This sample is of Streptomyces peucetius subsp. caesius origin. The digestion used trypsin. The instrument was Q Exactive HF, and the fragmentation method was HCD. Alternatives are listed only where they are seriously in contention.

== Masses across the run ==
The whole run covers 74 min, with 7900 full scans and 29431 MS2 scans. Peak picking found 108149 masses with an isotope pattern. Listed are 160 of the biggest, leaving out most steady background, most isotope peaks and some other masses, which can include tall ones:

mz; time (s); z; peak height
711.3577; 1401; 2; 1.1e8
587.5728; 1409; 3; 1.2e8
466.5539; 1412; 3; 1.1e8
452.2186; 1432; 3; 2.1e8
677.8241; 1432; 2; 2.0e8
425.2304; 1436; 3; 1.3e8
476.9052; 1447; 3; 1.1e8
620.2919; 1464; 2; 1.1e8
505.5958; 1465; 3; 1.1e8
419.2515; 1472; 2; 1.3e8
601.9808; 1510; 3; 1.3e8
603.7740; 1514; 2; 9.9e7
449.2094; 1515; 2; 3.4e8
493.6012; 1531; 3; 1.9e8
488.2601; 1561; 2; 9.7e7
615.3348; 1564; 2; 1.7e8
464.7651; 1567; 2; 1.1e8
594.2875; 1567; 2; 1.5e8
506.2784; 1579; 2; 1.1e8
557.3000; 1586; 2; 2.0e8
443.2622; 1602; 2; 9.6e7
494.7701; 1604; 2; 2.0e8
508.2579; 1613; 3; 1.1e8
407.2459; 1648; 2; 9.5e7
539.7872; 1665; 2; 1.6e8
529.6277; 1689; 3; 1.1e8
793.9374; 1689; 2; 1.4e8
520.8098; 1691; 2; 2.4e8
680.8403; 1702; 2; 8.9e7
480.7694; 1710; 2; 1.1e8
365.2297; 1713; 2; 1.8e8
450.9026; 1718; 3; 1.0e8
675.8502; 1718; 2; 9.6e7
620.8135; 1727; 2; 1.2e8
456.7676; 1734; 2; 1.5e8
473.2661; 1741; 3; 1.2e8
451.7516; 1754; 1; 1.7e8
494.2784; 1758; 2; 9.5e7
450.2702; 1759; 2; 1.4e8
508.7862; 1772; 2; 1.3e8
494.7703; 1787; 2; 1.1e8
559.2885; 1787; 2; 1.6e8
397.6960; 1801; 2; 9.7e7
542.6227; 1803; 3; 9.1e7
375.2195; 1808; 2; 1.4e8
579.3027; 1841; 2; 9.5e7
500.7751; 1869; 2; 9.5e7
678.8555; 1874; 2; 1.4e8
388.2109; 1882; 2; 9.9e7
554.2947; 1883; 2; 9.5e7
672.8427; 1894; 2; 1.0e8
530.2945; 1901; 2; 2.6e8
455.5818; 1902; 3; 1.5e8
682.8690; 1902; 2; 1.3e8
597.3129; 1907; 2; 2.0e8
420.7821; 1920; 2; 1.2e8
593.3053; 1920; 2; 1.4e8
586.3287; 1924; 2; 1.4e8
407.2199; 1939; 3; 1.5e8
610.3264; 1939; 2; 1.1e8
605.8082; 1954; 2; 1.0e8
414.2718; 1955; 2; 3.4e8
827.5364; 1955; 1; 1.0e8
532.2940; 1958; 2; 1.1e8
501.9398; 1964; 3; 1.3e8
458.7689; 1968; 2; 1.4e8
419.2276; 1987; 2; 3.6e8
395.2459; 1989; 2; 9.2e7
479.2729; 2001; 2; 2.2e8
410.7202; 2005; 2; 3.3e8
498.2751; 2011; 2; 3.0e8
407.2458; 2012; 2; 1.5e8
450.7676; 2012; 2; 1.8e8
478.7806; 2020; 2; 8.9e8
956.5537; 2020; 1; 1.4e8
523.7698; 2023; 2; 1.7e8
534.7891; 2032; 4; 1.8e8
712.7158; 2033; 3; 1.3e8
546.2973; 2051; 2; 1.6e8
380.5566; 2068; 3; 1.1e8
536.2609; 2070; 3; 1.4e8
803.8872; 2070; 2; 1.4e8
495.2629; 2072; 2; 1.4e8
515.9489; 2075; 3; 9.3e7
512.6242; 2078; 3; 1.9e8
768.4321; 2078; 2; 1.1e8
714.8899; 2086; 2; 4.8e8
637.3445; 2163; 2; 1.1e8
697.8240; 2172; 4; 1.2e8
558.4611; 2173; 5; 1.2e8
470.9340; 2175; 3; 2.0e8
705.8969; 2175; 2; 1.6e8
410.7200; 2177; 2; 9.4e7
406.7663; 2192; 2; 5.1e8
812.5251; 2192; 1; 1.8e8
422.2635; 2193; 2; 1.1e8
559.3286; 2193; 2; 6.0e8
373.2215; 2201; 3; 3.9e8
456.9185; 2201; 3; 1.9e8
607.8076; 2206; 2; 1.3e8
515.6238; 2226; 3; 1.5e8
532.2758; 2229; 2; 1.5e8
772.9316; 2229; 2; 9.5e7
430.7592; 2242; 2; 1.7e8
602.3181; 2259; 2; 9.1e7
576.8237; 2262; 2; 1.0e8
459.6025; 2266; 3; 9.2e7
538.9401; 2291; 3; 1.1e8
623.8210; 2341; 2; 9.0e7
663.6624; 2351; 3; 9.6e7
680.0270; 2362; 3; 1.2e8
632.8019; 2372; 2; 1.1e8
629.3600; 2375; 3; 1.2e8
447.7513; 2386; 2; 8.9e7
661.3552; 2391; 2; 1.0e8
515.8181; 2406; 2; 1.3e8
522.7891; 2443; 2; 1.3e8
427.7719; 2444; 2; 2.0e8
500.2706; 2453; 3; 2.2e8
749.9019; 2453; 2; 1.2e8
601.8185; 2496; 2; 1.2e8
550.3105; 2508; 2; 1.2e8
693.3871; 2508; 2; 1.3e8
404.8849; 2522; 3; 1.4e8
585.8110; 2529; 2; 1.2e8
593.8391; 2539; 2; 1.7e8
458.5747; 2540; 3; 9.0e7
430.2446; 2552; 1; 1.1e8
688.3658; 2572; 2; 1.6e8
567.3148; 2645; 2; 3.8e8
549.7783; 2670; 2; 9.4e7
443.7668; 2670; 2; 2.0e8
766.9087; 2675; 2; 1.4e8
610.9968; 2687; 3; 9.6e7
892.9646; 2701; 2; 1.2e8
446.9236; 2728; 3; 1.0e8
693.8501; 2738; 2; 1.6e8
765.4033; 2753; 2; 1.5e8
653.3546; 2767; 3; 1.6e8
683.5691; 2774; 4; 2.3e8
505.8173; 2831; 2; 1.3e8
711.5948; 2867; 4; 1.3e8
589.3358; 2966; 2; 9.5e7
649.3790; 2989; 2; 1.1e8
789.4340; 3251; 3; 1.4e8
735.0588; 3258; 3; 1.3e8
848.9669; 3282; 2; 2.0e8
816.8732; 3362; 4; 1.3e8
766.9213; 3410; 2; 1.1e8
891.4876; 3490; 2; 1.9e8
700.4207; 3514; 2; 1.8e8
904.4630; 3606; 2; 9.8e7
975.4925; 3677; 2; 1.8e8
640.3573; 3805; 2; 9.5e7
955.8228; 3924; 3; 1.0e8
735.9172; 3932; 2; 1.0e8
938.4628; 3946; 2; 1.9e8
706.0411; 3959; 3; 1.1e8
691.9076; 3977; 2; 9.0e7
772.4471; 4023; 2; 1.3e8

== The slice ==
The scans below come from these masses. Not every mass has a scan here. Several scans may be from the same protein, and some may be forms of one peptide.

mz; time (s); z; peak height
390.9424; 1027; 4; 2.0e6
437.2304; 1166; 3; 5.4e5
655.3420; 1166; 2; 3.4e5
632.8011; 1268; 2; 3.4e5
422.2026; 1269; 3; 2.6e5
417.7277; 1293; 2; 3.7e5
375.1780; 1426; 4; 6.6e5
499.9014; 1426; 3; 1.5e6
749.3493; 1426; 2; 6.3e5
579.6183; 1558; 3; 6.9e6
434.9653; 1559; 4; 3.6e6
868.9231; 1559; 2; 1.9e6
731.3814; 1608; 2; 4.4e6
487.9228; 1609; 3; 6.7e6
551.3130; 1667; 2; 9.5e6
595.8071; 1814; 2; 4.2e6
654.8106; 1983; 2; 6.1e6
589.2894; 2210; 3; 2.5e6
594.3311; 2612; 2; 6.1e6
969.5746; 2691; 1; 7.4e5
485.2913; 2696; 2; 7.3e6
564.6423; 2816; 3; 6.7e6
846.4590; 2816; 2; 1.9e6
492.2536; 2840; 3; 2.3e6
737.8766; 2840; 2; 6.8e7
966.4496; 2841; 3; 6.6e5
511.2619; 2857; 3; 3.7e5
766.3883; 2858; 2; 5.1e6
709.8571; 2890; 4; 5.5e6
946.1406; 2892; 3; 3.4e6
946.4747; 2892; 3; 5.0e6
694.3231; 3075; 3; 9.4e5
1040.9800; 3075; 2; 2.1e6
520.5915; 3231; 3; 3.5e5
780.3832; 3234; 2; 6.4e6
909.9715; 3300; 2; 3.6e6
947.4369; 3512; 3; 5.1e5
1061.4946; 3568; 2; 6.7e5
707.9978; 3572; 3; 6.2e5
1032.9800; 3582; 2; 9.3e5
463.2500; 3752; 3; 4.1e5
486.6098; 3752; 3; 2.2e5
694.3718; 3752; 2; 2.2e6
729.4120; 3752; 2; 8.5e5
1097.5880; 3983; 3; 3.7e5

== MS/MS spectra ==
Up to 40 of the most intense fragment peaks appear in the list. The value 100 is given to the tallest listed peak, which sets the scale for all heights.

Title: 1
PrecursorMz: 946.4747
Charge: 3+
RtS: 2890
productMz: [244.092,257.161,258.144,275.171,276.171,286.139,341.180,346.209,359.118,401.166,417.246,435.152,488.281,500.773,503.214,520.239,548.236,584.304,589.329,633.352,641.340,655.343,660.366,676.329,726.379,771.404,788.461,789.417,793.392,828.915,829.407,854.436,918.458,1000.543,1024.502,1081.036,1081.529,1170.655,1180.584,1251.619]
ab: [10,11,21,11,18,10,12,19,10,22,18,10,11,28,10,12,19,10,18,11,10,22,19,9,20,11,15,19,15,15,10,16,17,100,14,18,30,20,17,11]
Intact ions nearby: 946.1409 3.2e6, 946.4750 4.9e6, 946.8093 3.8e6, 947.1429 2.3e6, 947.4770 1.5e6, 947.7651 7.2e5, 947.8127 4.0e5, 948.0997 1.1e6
Possible peptides:
* GDLDFKLEYVAGDDQGLPDKATAAAQK with an M+1 precursor (confidence 99%)
Interpreted peaks: int. DQ (244.092); y2-H2O (257.161); a3 (258.144); y2 (275.171); int. FK (276.171); b3 (286.139); int. PDK (341.180); y3 (346.209); int. DDQ (359.118); b4 (401.166); y4 (417.246); y5 (488.281); y10++ (500.773); a5 (520.239); b5 (548.236); int. PDKATA (584.304); y6 (589.329); y13-NH3++ (641.340); y7 (660.366); b6 (676.329); b7-H2O (771.404); y8 (788.461); b7 (789.417); y16++ (793.392); y17++ (828.915); b8 (918.458); y10 (1000.543); y20++ (1024.502); y21++ (1081.036); b9 (1081.529); y12 (1170.655); b10 (1180.584); b11 (1251.619)

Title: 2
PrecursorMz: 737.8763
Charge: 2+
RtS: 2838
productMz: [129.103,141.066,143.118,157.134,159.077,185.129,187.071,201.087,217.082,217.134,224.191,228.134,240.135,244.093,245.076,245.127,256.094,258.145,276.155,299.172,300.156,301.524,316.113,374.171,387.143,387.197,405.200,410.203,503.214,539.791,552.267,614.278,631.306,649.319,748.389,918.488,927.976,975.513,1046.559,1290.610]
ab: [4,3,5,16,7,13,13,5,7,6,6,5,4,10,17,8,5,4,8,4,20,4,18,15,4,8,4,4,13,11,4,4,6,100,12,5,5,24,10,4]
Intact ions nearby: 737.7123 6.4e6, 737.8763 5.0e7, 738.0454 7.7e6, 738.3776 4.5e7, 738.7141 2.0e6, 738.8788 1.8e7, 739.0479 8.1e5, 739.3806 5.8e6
Possible peptides:
* LADEAGGLVPFEEK (confidence 99%)
Interpreted peaks: y1-H2O (129.103); a2 (157.134); int. AD-CO (159.077); b2 (185.129); int. AD (187.071); int. EA (201.087); int. DE-CO (217.082); int. PF-CO (217.134); int. GGL (228.134); int. DE (245.076); int. PF (245.127); y2-H2O (258.145); y2 (276.155); int. AGGL (299.172); b3 (300.156); int. ADE (316.113); int. PFE (374.171); y3 (405.200); int. PFEE (503.214); y4 (552.267); b7 (614.278); y5-H2O (631.306); y5 (649.319); y6 (748.389); y8 (918.488); y9 (975.513); y10 (1046.559); y12 (1290.610)

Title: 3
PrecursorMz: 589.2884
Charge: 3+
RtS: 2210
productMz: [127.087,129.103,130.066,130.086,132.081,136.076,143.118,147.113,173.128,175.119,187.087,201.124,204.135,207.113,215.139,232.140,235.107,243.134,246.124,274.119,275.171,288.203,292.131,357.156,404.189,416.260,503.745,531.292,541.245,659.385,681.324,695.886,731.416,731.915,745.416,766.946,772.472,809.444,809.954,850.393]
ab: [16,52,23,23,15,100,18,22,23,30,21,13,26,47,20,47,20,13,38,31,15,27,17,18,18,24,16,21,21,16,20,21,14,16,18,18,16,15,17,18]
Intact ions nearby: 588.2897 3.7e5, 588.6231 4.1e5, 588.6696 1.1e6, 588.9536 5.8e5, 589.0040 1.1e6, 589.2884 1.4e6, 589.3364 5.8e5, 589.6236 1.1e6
Possible peptides:
* YAGLC[Carbamidomethyl]DDAQLKDAVAR (confidence 99%)
Interpreted peaks: immonium Y (136.076); y1 (175.119); a2 (207.113); b2 (235.107); b3-H2O (274.119); b3 (292.131); y4 (416.260); y5 (531.292); y6 (659.385); y12++ (681.324); y7 (772.472)

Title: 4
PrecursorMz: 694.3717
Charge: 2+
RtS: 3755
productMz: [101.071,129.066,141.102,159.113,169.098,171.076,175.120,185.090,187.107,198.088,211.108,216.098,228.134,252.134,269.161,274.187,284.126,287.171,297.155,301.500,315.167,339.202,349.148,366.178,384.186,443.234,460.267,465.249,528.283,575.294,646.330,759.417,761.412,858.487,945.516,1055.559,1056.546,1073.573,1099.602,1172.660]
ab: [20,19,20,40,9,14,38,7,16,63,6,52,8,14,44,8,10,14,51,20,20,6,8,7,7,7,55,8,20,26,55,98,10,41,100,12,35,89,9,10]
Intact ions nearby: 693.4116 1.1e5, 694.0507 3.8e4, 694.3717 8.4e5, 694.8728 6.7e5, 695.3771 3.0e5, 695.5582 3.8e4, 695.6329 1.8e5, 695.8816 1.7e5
Possible peptides:
* GASVQSVLADWVR (confidence 99%)
Source protein: Transcription antitermination protein NusB (nusB, A0ABY6I481)
Interpreted peaks: a2 (101.071); b2 (129.066); int. SV-CO (159.113); int. SV-H2O (169.098); y1 (175.120); int. SV (187.107); b3-H2O (198.088); b3 (216.098); int. VQ (228.134); y2 (274.187); a4 (287.171); b4-H2O (297.155); b4 (315.167); y3 (460.267); y9-H2O++ (528.283); y4 (575.294); y5 (646.330); y6 (759.417); y7 (858.487); y8 (945.516); y9-H2O (1055.559); y9-NH3 (1056.546); y9 (1073.573)

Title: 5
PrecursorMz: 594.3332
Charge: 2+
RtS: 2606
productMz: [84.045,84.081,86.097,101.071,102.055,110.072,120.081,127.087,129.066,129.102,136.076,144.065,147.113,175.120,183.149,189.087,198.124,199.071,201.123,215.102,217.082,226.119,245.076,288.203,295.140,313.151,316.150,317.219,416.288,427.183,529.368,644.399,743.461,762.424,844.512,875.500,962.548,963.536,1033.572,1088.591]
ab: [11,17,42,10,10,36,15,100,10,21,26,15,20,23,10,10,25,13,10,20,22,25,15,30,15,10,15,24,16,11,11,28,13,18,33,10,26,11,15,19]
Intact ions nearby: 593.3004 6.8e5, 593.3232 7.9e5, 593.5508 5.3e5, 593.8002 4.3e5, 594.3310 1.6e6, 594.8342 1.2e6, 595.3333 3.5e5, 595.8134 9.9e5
Possible peptides: no reliable match

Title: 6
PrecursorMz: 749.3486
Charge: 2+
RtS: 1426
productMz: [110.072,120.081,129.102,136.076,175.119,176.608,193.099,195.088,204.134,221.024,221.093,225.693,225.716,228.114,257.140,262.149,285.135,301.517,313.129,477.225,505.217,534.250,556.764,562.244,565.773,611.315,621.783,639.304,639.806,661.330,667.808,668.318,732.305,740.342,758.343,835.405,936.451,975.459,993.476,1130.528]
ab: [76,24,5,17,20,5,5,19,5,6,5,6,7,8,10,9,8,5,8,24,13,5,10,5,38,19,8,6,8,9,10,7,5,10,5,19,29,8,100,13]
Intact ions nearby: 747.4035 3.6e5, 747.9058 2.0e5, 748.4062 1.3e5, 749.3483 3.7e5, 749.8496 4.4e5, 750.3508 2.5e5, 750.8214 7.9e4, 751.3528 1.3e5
Possible peptides:
* YGFHGTSHSYVSR (confidence 99%)
Interpreted peaks: immonium H (110.072); immonium F (120.081); immonium Y (136.076); y1 (175.119); a2 (193.099); int. HG (195.088); b2 (221.093); int. FH-CO (257.140); y2 (262.149); int. FH (285.135); a4 (477.225); b4 (505.217); y10-H2O++ (556.764); b5 (562.244); y10++ (565.773); y5 (611.315); y11++ (639.304); y11++ iso1 (639.806); y12++ (667.808); b7-H2O (732.305); p-H2O++ (740.342); y7 (835.405); y8 (936.451); y9-H2O (975.459); y9 (993.476); y10 (1130.528)

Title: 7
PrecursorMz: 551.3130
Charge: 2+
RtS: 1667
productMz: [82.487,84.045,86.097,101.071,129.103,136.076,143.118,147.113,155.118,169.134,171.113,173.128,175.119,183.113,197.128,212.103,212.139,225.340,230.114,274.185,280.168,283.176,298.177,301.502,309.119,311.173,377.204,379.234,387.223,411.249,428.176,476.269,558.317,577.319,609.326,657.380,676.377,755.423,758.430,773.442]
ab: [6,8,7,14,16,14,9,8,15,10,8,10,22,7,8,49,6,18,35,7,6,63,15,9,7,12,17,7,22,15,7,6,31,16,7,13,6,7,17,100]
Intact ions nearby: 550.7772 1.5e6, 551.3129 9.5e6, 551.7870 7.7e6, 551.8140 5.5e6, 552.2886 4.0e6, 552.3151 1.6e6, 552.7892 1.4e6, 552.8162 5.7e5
Possible peptides:
* AGTVPVTVTEK (confidence 99%)
Interpreted peaks: immonium E-H2O (84.045); a2 (101.071); y1-H2O (129.103); y1 (147.113); int. VP-CO (169.134); int. VP (197.128); b3-H2O (212.103); b3 (230.114); int. TVP-H2O (280.168); int. TVP (298.177); b4-H2O (311.173); y3 (377.204); y7++ (387.223); y4 (476.269); y5 (577.319); y7-H2O (755.423); y7 (773.442)
Looks chimeric with: ESQTVFHVR, 2+, precursor 551.79. Ions: y1 (175.119); y2 (274.185); y3 (411.249); y4 (558.317); y5 (657.380); y6 (758.430)

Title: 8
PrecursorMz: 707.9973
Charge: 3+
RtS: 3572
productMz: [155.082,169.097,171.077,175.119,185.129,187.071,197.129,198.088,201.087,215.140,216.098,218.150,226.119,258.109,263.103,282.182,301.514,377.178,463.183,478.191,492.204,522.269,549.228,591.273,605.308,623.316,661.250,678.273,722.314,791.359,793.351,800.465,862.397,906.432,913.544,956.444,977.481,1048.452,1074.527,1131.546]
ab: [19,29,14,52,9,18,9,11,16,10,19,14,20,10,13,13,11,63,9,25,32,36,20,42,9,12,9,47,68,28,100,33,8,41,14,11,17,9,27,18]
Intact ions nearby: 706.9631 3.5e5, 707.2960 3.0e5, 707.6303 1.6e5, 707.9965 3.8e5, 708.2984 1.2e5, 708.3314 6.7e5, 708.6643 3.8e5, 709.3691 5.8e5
Possible peptides:
* [Carbamidomethyl]-ASFDAELAEGPALAMVDSDR (confidence 70%)
Interpreted peaks: int. GP (155.082); int. PA (169.097); y1 (175.119); int. LA (185.129); int. DA (187.071); b2-H2O (198.088); int. AE (201.087); b2 (216.098); int. GPA (226.119); int. AEG (258.109); int. FD (263.103); int. PAL (282.182); y3 (377.178); int. FDAE (463.183); b4 (478.191); y4 (492.204); b5 (549.228); y5 (591.273); b6 (678.273); y6 (722.314); b7 (791.359); y7 (793.351); b8 (862.397); y8 (906.432); y9 (977.481); b10 (1048.452); y10 (1074.527); y11 (1131.546)

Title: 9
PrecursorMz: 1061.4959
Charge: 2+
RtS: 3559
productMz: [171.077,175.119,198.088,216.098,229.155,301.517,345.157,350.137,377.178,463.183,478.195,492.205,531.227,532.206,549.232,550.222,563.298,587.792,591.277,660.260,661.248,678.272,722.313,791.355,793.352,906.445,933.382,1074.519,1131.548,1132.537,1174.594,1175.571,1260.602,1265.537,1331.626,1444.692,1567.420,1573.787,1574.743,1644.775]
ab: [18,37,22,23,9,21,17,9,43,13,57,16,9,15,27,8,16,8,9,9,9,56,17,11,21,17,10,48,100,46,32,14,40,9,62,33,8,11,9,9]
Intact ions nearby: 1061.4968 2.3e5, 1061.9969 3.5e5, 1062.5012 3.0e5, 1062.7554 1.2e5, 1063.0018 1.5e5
Possible peptides:
* [Carbamidomethyl]-ASFDAELAEGPALAMVDSDR (confidence 55%)
Interpreted peaks: y1 (175.119); b2-H2O (198.088); b2 (216.098); b3-H2O (345.157); int. SFD (350.137); y3 (377.178); int. FDAE (463.183); b4 (478.195); y4 (492.205); b5-H2O (531.227); b5 (549.232); y5 (591.277); b6-H2O (660.260); b6 (678.272); y6 (722.313); b7 (791.355); y7 (793.352); y8 (906.445); y10 (1074.519); y11 (1131.548); y12 (1260.602); y13 (1331.626); y16 (1644.775)

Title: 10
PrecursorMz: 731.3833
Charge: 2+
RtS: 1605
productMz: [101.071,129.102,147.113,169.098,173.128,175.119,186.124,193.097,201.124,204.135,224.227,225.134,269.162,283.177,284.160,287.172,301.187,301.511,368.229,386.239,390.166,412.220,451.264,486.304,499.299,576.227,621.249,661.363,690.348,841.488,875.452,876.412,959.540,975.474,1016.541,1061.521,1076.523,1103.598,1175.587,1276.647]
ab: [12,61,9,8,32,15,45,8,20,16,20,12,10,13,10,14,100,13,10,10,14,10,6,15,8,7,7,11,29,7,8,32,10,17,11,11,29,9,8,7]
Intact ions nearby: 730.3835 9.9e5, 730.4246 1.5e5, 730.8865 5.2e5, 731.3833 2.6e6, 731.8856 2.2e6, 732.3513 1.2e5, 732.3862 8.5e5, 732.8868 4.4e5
Possible peptides:
* GKTVTVGEPYEPGK (confidence 99%)
Interpreted peaks: y1-H2O (129.102); y1 (147.113); b2-NH3 (169.098); int. TV-CO (173.128); b2 (186.124); int. TV (201.124); y2 (204.135); b3-H2O (269.162); y3-H2O (283.177); y3-NH3 (284.160); b3 (287.172); y3 (301.187); b4-H2O (368.229); b4 (386.239); int. EPY (390.166); y4-H2O (412.220); y6 (690.348); y8 (876.412); y9 (975.474); y10 (1076.523); y11 (1175.587); y12 (1276.647)

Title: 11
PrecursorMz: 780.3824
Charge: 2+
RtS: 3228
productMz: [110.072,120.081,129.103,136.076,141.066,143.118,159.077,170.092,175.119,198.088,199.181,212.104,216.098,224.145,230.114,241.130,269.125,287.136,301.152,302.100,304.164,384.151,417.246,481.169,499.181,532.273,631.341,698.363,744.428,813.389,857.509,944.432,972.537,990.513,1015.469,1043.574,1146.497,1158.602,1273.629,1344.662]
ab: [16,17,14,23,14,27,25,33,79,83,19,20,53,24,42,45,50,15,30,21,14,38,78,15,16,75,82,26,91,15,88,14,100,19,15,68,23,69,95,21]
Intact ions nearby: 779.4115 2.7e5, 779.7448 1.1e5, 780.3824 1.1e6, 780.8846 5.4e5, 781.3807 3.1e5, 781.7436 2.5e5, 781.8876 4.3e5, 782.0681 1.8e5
Possible peptides:
* GGTADDADLLVDLER (confidence 99%)
Interpreted peaks: int. GT-H2O (141.066); int. GT (159.077); y1 (175.119); b3-H2O (198.088); int. GTA-H2O (212.104); b3 (216.098); int. GTA (230.114); b4-H2O (269.125); b4 (287.136); int. ADD (302.100); y2 (304.164); b5-H2O (384.151); y3 (417.246); b6-H2O (499.181); y4 (532.273); y5 (631.341); y6 (744.428); y7 (857.509); y8 (972.537); y9 (1043.574); y10 (1158.602); y11 (1273.629); y12 (1344.662)

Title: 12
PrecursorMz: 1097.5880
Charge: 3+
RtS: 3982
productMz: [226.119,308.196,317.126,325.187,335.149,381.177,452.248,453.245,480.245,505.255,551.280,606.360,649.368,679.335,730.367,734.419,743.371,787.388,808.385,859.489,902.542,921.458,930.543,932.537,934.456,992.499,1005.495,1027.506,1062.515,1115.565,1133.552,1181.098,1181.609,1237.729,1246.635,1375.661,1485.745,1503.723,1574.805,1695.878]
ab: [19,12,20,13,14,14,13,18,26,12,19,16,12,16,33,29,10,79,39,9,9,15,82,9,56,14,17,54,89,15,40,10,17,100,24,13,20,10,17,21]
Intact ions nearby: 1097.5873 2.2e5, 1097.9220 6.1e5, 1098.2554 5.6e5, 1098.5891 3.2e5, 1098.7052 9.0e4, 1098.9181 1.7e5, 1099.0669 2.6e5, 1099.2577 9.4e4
Possible peptides:
* APLPQVQPVPPIPPEGVAQELAGAFGPQGLC[Carbamidomethyl]R (confidence 99%)
Interpreted peaks: int. PQ (226.119); int. PLP (308.196); int. PQV (325.187); y2 (335.149); int. PPEG (381.177); int. PQVQ (453.245); int. PPEGV (480.245); y4 (505.255); int. PPEGVA (551.280); b6 (606.360); int. PQVQPV (649.368); y13-H2O++ (679.335); y6 (730.367); b7 (734.419); y14-H2O++ (743.371); y7 (787.388); a9 (902.542); y18-H2O++ (921.458); b9 (930.543); y8 (934.456); y9 (1005.495); y20++ (1027.506); y10 (1062.515); y11 (1133.552); y23++ (1181.098); y23++ iso1 (1181.609); b12 (1237.729); y12 (1246.635); y14 (1503.723)

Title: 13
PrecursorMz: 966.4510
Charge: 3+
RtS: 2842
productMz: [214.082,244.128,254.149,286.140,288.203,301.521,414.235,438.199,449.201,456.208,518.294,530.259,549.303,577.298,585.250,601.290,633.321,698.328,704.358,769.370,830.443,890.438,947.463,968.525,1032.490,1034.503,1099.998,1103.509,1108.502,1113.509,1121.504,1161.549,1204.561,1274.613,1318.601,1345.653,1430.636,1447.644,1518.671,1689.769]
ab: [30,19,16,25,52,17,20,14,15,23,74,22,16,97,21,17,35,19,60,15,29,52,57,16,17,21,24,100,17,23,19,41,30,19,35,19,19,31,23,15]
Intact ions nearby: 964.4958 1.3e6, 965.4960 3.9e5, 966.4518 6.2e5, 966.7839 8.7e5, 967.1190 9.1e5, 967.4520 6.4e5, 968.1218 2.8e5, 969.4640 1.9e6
Possible peptides:
* K[Carboxymethyl]NGLYPGVSDELAENMSSGWADTELR (confidence 30%)
Interpreted peaks: int. GVS (244.128); int. PGV (254.149); y2 (288.203); int. PGVSD (456.208); y4 (518.294); int. PGVSDE (585.250); y5 (633.321); y6 (704.358); y7 (890.438); y8 (947.463); y10-H2O (1103.509)

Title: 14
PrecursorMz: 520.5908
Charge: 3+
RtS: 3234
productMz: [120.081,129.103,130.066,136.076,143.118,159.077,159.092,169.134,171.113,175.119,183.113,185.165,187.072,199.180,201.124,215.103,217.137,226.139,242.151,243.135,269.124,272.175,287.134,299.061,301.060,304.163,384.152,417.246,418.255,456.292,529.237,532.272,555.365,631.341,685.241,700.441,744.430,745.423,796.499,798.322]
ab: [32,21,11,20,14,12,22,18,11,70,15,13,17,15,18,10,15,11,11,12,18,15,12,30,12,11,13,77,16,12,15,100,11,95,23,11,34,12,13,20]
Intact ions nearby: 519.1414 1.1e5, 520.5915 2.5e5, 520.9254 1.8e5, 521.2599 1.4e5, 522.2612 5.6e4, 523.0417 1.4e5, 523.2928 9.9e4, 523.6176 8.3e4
The same neutral mass as scan 11, at another charge and at about the same time. Recurring here: that scan's b4, y1, y2, y3, y4, y5 and y6.
Possible peptides:
* GGTADDADLLVDLER (confidence 99%)
Interpreted peaks: int. GT (159.077); y1 (175.119); int. AD (187.072); int. VD (215.103); int. LE (243.135); b4-H2O (269.124); b4 (287.134); y2 (304.163); b5-H2O (384.152); y3 (417.246); y4 (532.272); y5 (631.341); b8-H2O (685.241); y6 (744.430); b9-H2O (798.322)

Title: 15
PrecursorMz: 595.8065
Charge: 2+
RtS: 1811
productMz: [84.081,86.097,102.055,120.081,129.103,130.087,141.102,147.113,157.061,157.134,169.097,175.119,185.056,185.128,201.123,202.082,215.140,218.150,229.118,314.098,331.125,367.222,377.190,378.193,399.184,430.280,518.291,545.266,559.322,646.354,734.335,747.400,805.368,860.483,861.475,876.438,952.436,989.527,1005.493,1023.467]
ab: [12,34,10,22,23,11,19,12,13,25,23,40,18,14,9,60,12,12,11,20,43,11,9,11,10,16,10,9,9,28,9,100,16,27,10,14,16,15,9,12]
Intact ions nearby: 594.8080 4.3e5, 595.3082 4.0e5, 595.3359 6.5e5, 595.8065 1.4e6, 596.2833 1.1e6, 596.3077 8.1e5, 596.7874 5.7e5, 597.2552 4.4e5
Possible peptides:
* SNEITSEAALR (confidence 99%)
Source protein: Oxidoreductase (OGH68_20110, A0ABY6IA00)
Interpreted peaks: immonium L/I (86.097); immonium E (102.055); int. AL-CO (157.134); y1 (175.119); b2-NH3 (185.056); int. AL (185.128); b2 (202.082); int. IT (215.140); b3-NH3 (314.098); b3 (331.125); y4 (430.280); y5 (559.322); y6 (646.354); y7 (747.400); y8 (860.483); y9 (989.527)

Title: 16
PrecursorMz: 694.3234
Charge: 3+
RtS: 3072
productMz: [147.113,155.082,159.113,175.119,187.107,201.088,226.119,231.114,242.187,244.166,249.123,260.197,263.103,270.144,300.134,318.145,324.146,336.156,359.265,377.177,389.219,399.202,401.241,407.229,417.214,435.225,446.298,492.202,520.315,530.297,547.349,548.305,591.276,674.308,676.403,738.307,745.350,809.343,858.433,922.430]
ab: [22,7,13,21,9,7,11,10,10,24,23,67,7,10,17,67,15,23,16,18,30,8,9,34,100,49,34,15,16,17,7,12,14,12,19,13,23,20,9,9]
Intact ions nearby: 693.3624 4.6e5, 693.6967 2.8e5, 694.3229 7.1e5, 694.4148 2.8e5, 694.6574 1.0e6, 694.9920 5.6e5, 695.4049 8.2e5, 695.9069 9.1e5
Possible peptides:
* ASFDAELAEGPALAM[Oxidation]VDSDR (confidence 90%)
Interpreted peaks: y1 (175.119); y3 (377.177); b5 (492.202); y5 (591.276); y13++ (674.308); y6 (738.307); y7-CH4SO (745.350); y7 (809.343); y8-CH4SO (858.433); y8 (922.430)

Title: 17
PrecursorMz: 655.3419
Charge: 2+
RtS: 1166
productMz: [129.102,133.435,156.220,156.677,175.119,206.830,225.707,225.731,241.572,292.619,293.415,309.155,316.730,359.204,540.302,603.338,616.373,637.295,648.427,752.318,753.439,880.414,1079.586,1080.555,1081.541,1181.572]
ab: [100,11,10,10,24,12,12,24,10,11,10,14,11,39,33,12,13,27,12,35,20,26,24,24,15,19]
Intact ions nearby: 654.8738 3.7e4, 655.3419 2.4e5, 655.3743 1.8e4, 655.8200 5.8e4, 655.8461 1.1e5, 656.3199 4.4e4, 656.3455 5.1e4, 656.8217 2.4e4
Possible peptides:
* KTSLKDYDSPR (confidence 99%)
Interpreted peaks: y1 (175.119); y3 (359.204); y5 (637.295); y6 (752.318); y7 (880.414); y10 (1181.572)

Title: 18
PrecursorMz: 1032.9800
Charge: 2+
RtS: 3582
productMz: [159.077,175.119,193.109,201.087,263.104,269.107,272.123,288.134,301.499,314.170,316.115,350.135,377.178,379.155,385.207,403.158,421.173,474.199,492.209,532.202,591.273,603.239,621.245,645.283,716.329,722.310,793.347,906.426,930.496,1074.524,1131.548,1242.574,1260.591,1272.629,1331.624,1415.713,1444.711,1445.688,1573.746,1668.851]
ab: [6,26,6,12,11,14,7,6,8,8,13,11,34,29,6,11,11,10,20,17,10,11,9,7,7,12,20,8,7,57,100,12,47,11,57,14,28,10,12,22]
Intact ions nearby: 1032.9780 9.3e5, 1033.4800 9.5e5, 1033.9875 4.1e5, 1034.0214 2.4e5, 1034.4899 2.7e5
Relative to scan 16, this peptide measures about 16.00 Da lighter. The peaks in common include that scan's b5, y1, y3 and y5. Moved by the same mass: scan 16's y6 to 722.310, y7 to 793.347, y8 to 906.426.
Possible peptides:
* ASFDAELAEGPALAMVDSDR (confidence 99%)
Interpreted peaks: b2 (159.077); y1 (175.119); int. AE (201.087); int. FD (263.104); b3-H2O (288.134); int. AEL (314.170); int. DAE (316.115); int. SFD (350.135); y3 (377.178); int. AELA (385.207); b4-H2O (403.158); b4 (421.173); b5-H2O (474.199); b5 (492.209); y5 (591.273); b6-H2O (603.239); b6 (621.245); b7-H2O (716.329); y6 (722.310); y7 (793.347); y8 (906.426); y10 (1074.524); y11 (1131.548); y12-H2O (1242.574); y12 (1260.591); y13 (1331.624); y14 (1444.711); b16 (1573.746)

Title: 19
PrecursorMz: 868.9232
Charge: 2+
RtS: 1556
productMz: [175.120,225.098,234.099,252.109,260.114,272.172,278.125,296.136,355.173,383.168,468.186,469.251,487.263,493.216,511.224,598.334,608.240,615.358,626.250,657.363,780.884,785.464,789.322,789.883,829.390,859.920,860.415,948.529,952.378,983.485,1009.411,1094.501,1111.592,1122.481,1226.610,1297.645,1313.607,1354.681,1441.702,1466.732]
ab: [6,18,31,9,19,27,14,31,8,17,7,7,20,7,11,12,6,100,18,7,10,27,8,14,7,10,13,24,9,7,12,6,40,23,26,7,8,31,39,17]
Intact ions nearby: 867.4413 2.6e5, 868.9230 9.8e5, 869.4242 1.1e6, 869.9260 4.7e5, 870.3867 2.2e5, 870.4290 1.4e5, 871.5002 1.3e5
Possible peptides:
* GTHSGADYYGIPASGRK (confidence 99%)
Interpreted peaks: int. HS (225.098); b3-H2O (278.125); b3 (296.136); a4 (355.173); b4 (383.168); int. PASGR (469.251); b6-H2O (493.216); b6 (511.224); y6-NH3 (598.334); b7-H2O (608.240); y6 (615.358); b7 (626.250); y15-H2O++ (780.884); y8 (785.464); b8 (789.322); y15++ (789.883); p-H2O++ (859.920); p-NH3++ (860.415); y9 (948.529); b9 (952.378); b10 (1009.411); y10 (1111.592); b11 (1122.481); y11 (1226.610); y12 (1297.645); y13 (1354.681); y14 (1441.702)

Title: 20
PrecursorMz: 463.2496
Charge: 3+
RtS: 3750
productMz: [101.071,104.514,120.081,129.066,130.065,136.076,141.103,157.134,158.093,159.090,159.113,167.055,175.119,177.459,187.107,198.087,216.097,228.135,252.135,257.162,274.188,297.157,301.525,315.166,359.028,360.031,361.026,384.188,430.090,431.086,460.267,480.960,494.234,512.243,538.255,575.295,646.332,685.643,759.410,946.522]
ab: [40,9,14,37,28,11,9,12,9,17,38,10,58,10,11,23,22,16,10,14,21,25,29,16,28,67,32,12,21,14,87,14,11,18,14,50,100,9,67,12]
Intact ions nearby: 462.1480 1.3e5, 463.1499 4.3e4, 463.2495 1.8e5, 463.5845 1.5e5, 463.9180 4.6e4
The same neutral mass as scan 4, at another charge and at about the same time. The peaks in common include that scan's b3, b4, y1, y2, y3, y4, y5 and y6.
Possible peptides:
* GASVQSVLADWVR (confidence 99%)
Source protein: Transcription antitermination protein NusB (nusB, A0ABY6I481)
Interpreted peaks: a2 (101.071); b2 (129.066); y1-NH3 (158.093); immonium W (159.090); int. SV-CO (159.113); y1 (175.119); int. SV (187.107); b3-H2O (198.087); b3 (216.097); int. VQ (228.135); y2-NH3 (257.162); y2 (274.188); b4-H2O (297.157); b4 (315.166); y3 (460.267); b6-H2O (512.243); y4 (575.295); y5 (646.332); y6 (759.410)

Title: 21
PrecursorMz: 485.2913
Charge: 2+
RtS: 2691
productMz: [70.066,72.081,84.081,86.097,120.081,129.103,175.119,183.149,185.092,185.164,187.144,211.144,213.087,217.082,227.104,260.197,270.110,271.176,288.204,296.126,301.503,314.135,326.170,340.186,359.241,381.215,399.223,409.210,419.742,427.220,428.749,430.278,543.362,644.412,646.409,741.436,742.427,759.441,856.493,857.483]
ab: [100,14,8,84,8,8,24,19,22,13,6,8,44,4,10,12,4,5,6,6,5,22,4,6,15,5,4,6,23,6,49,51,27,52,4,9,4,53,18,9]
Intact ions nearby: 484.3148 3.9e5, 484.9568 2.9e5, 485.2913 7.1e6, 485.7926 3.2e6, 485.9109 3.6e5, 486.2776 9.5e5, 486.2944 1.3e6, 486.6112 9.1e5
Possible peptides:
* LPDTLAALR (confidence 99%)
Interpreted peaks: immonium P (70.066); immonium L/I (86.097); y1 (175.119); a2 (183.149); int. PD-CO (185.092); b2 (211.144); int. PD (213.087); int. DT (217.082); y2-NH3 (271.176); y2 (288.204); int. PDT-H2O (296.126); int. PDT (314.135); b3 (326.170); y3 (359.241); a4 (399.223); b4-H2O (409.210); y8-H2O++ (419.742); b4 (427.220); y8++ (428.749); y4 (430.278); y5 (543.362); y6 (644.412); y7 (759.441); y8 (856.493)

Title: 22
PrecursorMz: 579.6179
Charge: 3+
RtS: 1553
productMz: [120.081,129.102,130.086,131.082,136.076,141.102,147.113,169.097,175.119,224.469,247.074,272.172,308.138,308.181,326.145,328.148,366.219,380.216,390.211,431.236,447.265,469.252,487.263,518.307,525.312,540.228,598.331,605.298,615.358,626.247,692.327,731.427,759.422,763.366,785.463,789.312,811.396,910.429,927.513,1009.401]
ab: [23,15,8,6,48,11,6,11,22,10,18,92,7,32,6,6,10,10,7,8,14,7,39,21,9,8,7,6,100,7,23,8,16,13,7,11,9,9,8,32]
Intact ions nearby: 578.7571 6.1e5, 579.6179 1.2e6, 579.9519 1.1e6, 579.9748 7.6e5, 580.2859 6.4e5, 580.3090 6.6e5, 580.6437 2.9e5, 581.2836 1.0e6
The same neutral mass as scan 19, at another charge and at about the same time. Recurring here: scan 19's b7, b8, b10, y6 and y8.
Possible peptides:
* GTHSGADYYGIPASGRK (confidence 99%)
Interpreted peaks: y1-H2O (129.102); y1-NH3 (130.086); a2 (131.082); immonium Y (136.076); int. PA-CO (141.102); y1 (147.113); int. PA (169.097); int. THS-H2O (308.138); y6++ (308.181); int. THS (326.145); y4 (447.265); int. PASGR (469.252); y5 (518.307); y6-NH3 (598.331); y11-NH3++ (605.298); y6 (615.358); b7 (626.247); y8 (785.463); b8 (789.312); b10 (1009.401)
Looks chimeric with: SRIPAPHPAPETPDPR, 3+, precursor 579.97. Ions: y1 (175.119); y2 (272.172); b5 (525.312); b7 (759.422); y7 (811.396); b9 (927.513)

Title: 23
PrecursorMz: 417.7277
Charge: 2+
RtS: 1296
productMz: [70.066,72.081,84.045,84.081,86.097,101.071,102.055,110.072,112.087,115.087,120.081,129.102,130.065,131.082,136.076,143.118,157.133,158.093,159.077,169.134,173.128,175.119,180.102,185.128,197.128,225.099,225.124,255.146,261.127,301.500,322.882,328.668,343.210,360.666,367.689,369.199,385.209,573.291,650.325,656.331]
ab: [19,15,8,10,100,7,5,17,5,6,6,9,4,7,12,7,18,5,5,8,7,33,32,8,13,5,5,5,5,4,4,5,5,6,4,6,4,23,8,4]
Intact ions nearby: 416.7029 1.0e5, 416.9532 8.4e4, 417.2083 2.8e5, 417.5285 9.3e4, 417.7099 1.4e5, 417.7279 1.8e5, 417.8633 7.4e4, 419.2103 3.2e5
Possible peptides:
* IASGYAPR (confidence 85%)
Source protein: histidine kinase (OGH68_24505, A0ABY6II14)
Interpreted peaks: immonium P (70.066); immonium L/I (86.097); immonium R-NH3 (112.087); int. AS-CO (131.082); immonium Y (136.076); a2 (157.133); y1-NH3 (158.093); int. AS (159.077); y1 (175.119); b2 (185.128); y2-NH3 (255.146); y3 (343.210); y6 (650.325)

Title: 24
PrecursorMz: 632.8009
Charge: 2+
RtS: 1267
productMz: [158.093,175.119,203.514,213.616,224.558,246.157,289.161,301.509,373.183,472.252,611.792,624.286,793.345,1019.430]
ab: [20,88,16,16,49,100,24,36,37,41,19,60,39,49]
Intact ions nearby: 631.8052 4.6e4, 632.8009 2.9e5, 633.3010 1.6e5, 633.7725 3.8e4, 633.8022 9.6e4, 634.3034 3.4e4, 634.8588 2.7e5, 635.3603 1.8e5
Possible peptides:
* RTDFGSEPEAR (confidence 90%)
Source protein: Oxidoreductase (OGH68_20110, A0ABY6IA00)
Interpreted peaks: y1-NH3 (158.093); y1 (175.119); y2 (246.157); b3 (373.183); y4 (472.252); p-NH3++ (624.286); b7 (793.345); b9 (1019.430)

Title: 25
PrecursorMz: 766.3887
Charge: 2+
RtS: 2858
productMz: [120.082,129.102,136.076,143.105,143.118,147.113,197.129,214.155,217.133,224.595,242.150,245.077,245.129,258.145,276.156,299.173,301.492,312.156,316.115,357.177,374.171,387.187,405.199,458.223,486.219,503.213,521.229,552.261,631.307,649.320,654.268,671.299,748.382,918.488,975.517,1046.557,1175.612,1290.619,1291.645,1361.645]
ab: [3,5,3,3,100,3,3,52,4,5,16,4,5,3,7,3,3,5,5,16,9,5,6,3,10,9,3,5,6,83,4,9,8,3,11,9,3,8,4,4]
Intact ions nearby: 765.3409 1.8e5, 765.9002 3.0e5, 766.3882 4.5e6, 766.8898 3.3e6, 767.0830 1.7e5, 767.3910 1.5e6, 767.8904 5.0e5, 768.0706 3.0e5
Against scan 2, this peptide measures about 57.02 Da heavier. The peaks in common include that scan's y3, y4, y5, y6, y8, y9, y10 and y12. Shifted by that mass: scan 2's b2 to 242.150, b3 to 357.177, b7 to 671.299.
Possible peptides:
* [Carbamidomethyl]-LADEAGGLVPFEEK (confidence 90%)
Interpreted peaks: immonium F (120.082); y1-H2O (129.102); a1 (143.118); y1 (147.113); int. VP (197.129); a2 (214.155); int. PF-CO (217.133); b2 (242.150); int. DE (245.077); int. PF (245.129); y2-H2O (258.145); y2 (276.156); int. AGGL (299.173); int. ADE (316.115); b3 (357.177); int. PFE (374.171); y3-H2O (387.187); y3 (405.199); a4 (458.223); b4 (486.219); int. PFEE (503.213); y4 (552.261); y5-H2O (631.307); y5 (649.320); b7 (671.299); y6 (748.382); y8 (918.488); y9 (975.517); y10 (1046.557); y11 (1175.612); y12 (1290.619); y13 (1361.645)

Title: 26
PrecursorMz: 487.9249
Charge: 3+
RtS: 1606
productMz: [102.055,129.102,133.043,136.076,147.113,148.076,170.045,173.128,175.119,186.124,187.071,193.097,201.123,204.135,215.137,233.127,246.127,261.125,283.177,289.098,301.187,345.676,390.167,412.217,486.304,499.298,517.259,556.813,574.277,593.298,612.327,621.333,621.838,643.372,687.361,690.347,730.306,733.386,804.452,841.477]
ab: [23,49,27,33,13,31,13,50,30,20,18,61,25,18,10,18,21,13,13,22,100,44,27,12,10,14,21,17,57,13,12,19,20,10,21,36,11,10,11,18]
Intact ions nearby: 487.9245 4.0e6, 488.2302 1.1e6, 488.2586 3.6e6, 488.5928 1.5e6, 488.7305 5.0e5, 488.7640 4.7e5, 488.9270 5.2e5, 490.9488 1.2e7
Same neutral mass as scan 10, in a different charge state and at about the same time. The peaks in common include scan 10's b2, y1, y2, y3 and y6.
Possible peptides:
* GKTVTVGEPYEPGK (confidence 99%)
Interpreted peaks: immonium E (102.055); y1-H2O (129.102); immonium Y (136.076); y1 (147.113); b2 (186.124); y2 (204.135); y3-H2O (283.177); y3 (301.187); y6++ (345.676); int. EPY (390.167); y4-H2O (412.217); y5 (593.298); b7 (643.372); y6 (690.347)

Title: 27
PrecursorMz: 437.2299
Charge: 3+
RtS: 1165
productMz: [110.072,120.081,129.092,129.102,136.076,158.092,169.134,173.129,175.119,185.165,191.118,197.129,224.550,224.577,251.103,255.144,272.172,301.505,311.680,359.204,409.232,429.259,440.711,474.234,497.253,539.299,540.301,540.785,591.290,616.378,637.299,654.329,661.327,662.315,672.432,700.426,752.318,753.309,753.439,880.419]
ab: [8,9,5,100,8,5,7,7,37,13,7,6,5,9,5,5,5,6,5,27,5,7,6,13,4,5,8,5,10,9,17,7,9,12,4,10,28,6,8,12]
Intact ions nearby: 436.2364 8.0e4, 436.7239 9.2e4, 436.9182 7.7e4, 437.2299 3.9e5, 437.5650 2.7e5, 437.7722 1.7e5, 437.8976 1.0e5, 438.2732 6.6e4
The same neutral mass as scan 17, in a different charge state and at about the same time. Shared peaks include scan 17's y1, y3, y5, y6 and y7.
Possible peptides:
* KTSLKDYDSPR (confidence 99%)
Interpreted peaks: immonium Y (136.076); y1-NH3 (158.092); y1 (175.119); y2-NH3 (255.144); y2 (272.172); y3 (359.204); y7++ (440.711); y4 (474.234); y8++ (497.253); y10++ (591.290); y5 (637.299); y6 (752.318); y7 (880.419)

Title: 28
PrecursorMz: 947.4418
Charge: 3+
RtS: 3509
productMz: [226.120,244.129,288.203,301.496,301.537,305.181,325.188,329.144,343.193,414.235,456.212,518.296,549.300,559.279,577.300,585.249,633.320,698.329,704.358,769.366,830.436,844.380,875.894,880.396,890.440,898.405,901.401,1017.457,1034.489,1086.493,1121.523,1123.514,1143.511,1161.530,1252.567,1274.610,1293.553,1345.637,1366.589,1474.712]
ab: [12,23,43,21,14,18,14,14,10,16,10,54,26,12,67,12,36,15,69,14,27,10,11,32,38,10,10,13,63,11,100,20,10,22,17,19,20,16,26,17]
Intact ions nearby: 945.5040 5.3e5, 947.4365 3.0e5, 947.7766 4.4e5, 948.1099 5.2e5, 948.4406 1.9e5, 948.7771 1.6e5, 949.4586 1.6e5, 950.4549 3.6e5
Possible peptides:
* KN[Deamidated]GLYPGVSDELAENMSSGWADTELR (confidence 95%)
Interpreted peaks: b2-H2O (226.120); b2 (244.129); y2 (288.203); b4 (414.235); int. PGVSD (456.212); y4 (518.296); a5 (549.300); b5-H2O (559.279); b5 (577.300); int. PGVSDE (585.249); y5 (633.320); y6 (704.358); b8 (830.436); y7 (890.440); y9-NH3 (1017.457); y9 (1034.489); y10 (1121.523); y21-H2O++ (1123.514); b11-H2O (1143.511); b11 (1161.530); y11 (1252.567); b12 (1274.610); y12 (1366.589); b14 (1474.712)

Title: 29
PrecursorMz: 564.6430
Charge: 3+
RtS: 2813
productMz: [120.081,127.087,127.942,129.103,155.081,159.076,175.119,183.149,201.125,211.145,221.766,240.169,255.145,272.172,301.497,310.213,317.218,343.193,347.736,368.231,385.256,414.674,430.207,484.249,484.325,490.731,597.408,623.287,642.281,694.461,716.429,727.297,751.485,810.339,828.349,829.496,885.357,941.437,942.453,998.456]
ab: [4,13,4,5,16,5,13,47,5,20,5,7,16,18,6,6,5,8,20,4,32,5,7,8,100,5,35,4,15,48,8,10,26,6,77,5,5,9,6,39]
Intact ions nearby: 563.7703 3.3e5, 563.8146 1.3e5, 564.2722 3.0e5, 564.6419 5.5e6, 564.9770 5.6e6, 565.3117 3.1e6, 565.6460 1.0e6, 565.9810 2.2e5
Possible peptides:
* TGDRPDADLGPIVLPR (confidence 99%)
Interpreted peaks: int. GP-CO (127.087); int. GP (155.081); b2 (159.076); y1 (175.119); int. PI-CO (183.149); int. PI (211.145); y2-NH3 (255.145); y2 (272.172); int. PIV (310.213); y6++ (347.736); y3-NH3 (368.231); y3 (385.256); b8++ (414.674); b4 (430.207); y4 (484.325); b10-H2O++ (490.731); y5 (597.408); b6 (642.281); y6 (694.461); y7 (751.485); b8-H2O (810.339); b8 (828.349); b9 (941.437); b10 (998.456)

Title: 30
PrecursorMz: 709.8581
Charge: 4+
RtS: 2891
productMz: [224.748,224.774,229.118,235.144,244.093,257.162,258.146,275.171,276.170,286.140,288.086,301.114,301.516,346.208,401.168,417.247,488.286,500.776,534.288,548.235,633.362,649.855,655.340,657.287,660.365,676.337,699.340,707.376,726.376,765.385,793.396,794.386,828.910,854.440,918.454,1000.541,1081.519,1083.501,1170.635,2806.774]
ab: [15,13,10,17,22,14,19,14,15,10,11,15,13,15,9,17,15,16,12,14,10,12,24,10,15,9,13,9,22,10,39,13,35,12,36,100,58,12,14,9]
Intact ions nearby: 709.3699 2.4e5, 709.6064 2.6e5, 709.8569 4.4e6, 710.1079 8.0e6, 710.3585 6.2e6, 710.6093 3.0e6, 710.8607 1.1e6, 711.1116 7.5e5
Possible peptides:
* GDLDFKLEYVAGDDQGLPDKATAAAQK (confidence 99%)
Interpreted peaks: int. DL (229.118); int. DQ (244.093); y2-H2O (257.162); a3 (258.146); y2 (275.171); int. FK (276.170); b3 (286.140); int. DQG (301.114); y3 (346.208); b4 (401.168); y4 (417.247); y5 (488.286); y10++ (500.776); int. KLEY (534.288); b5 (548.235); y13++ (649.855); y7 (660.365); b6 (676.337); y14++ (707.376); y16++ (793.396); y17++ (828.910); b8 (918.454); y10 (1000.541); b9 (1081.519); y12 (1170.635)

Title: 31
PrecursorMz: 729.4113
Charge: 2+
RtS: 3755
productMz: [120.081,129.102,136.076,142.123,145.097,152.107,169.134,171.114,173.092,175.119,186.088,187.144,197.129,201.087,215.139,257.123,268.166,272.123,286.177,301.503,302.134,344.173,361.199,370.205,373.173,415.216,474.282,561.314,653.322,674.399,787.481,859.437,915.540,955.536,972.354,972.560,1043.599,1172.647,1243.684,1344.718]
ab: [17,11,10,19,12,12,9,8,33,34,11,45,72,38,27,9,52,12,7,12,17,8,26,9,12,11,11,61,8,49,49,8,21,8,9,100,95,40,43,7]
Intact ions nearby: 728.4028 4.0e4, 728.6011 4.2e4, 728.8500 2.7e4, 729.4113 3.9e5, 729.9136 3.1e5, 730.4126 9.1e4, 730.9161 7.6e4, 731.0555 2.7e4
Possible peptides:
* LTAEAGQLLSIWR (confidence 99%)
Source protein: Oxidoreductase (OGH68_20110, A0ABY6IA00)
Interpreted peaks: int. TA-CO (145.097); int. TA (173.092); y1 (175.119); int. GQ (186.088); a2 (187.144); b2-H2O (197.129); int. AE (201.087); b2 (215.139); int. AGQ (257.123); b3-H2O (268.166); int. AEA (272.123); b3 (286.177); int. TAE (302.134); y2-NH3 (344.173); y2 (361.199); int. TAEA (373.173); b4 (415.216); y3 (474.282); y4 (561.314); b7-H2O (653.322); y5 (674.399); y6 (787.481); y7 (915.540); y8-NH3 (955.536); y8 (972.560); y9 (1043.599); y10 (1172.647); y11 (1243.684); y12 (1344.718)

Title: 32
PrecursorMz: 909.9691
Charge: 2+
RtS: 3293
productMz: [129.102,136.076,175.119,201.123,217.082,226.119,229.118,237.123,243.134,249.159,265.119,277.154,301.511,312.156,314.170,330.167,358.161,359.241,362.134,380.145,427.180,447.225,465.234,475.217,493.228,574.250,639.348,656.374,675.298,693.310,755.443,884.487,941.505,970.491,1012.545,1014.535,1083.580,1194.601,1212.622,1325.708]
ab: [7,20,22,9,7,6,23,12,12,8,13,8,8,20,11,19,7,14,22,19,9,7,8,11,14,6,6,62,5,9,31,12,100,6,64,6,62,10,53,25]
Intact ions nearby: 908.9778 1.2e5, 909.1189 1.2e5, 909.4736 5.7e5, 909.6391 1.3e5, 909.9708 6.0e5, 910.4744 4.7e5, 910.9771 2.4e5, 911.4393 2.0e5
Possible peptides:
* IDTYLEAAGEVPAELAR with an M+1 precursor (confidence 99%)
Interpreted peaks: immonium Y (136.076); y1 (175.119); a2 (201.123); int. DT (217.082); b2 (229.118); int. TY-CO (237.123); int. LE (243.134); int. YL-CO (249.159); int. TY (265.119); int. YL (277.154); b3-H2O (312.156); int. LEA (314.170); b3 (330.167); y3 (359.241); int. DTY-H2O (362.134); int. DTY (380.145); a4 (465.234); b4-H2O (475.217); b4 (493.228); y6-NH3 (639.348); y6 (656.374); y7 (755.443); y8 (884.487); y9 (941.505); y10 (1012.545); y11 (1083.580); y12 (1212.622); y13 (1325.708)

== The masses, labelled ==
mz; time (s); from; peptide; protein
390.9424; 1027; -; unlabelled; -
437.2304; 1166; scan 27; KTSLKDYDSPR; -
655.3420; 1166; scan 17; KTSLKDYDSPR; -
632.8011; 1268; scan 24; RTDFGSEPEAR; Oxidoreductase (A0ABY6IA00)
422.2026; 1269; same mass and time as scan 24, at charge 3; RTDFGSEPEAR; Oxidoreductase (A0ABY6IA00)
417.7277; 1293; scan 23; IASGYAPR; histidine kinase (A0ABY6II14)
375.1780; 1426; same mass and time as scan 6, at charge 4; YGFHGTSHSYVSR; -
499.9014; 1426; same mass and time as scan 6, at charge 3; YGFHGTSHSYVSR; -
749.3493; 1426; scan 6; YGFHGTSHSYVSR; -
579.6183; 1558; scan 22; GTHSGADYYGIPASGRK; -
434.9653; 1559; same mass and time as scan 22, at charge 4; GTHSGADYYGIPASGRK; -
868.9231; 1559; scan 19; GTHSGADYYGIPASGRK; -
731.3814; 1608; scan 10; GKTVTVGEPYEPGK; -
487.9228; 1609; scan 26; GKTVTVGEPYEPGK; -
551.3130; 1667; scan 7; AGTVPVTVTEK; -
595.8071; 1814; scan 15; SNEITSEAALR; Oxidoreductase (A0ABY6IA00)
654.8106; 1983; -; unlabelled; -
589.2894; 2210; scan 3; YAGLC[Carbamidomethyl]DDAQLKDAVAR; -
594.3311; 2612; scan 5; unlabelled; -
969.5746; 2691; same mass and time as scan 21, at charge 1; LPDTLAALR; -
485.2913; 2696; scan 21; LPDTLAALR; -
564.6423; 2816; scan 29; TGDRPDADLGPIVLPR; -
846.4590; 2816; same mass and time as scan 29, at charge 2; TGDRPDADLGPIVLPR; -
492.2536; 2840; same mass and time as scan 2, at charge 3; LADEAGGLVPFEEK; -
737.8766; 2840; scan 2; LADEAGGLVPFEEK; -
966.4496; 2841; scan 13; K[Carboxymethyl]NGLYPGVSDELAENMSSGWADTELR (only a guess); -
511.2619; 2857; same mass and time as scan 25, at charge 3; [Carbamidomethyl]-LADEAGGLVPFEEK; -
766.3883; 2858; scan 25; [Carbamidomethyl]-LADEAGGLVPFEEK; -
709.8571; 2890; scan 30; GDLDFKLEYVAGDDQGLPDKATAAAQK; -
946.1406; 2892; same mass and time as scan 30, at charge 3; GDLDFKLEYVAGDDQGLPDKATAAAQK; -
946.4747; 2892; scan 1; GDLDFKLEYVAGDDQGLPDKATAAAQK with an M+1 precursor; -
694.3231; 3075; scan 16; ASFDAELAEGPALAM[Oxidation]VDSDR; -
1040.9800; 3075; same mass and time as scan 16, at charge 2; ASFDAELAEGPALAM[Oxidation]VDSDR; -
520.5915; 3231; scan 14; GGTADDADLLVDLER; -
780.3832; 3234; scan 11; GGTADDADLLVDLER; -
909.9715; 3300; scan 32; IDTYLEAAGEVPAELAR with an M+1 precursor; -
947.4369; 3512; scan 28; KN[Deamidated]GLYPGVSDELAENMSSGWADTELR; -
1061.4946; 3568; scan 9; [Carbamidomethyl]-ASFDAELAEGPALAMVDSDR (uncertain); -
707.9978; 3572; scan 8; [Carbamidomethyl]-ASFDAELAEGPALAMVDSDR (uncertain); -
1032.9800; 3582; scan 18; ASFDAELAEGPALAMVDSDR; -
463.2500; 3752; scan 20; GASVQSVLADWVR; nusB
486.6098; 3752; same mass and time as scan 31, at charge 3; LTAEAGQLLSIWR; Oxidoreductase (A0ABY6IA00)
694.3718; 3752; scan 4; GASVQSVLADWVR; nusB
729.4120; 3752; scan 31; LTAEAGQLLSIWR; Oxidoreductase (A0ABY6IA00)
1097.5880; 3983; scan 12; APLPQVQPVPPIPPEGVAQELAGAFGPQGLC[Carbamidomethyl]R; -

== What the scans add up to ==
- Scans 15, 24 and 31: 3 peptides of Oxidoreductase (OGH68_20110, A0ABY6IA00). These scans cover residues 44-54, 75-85 and 93-105 of its 276 residues.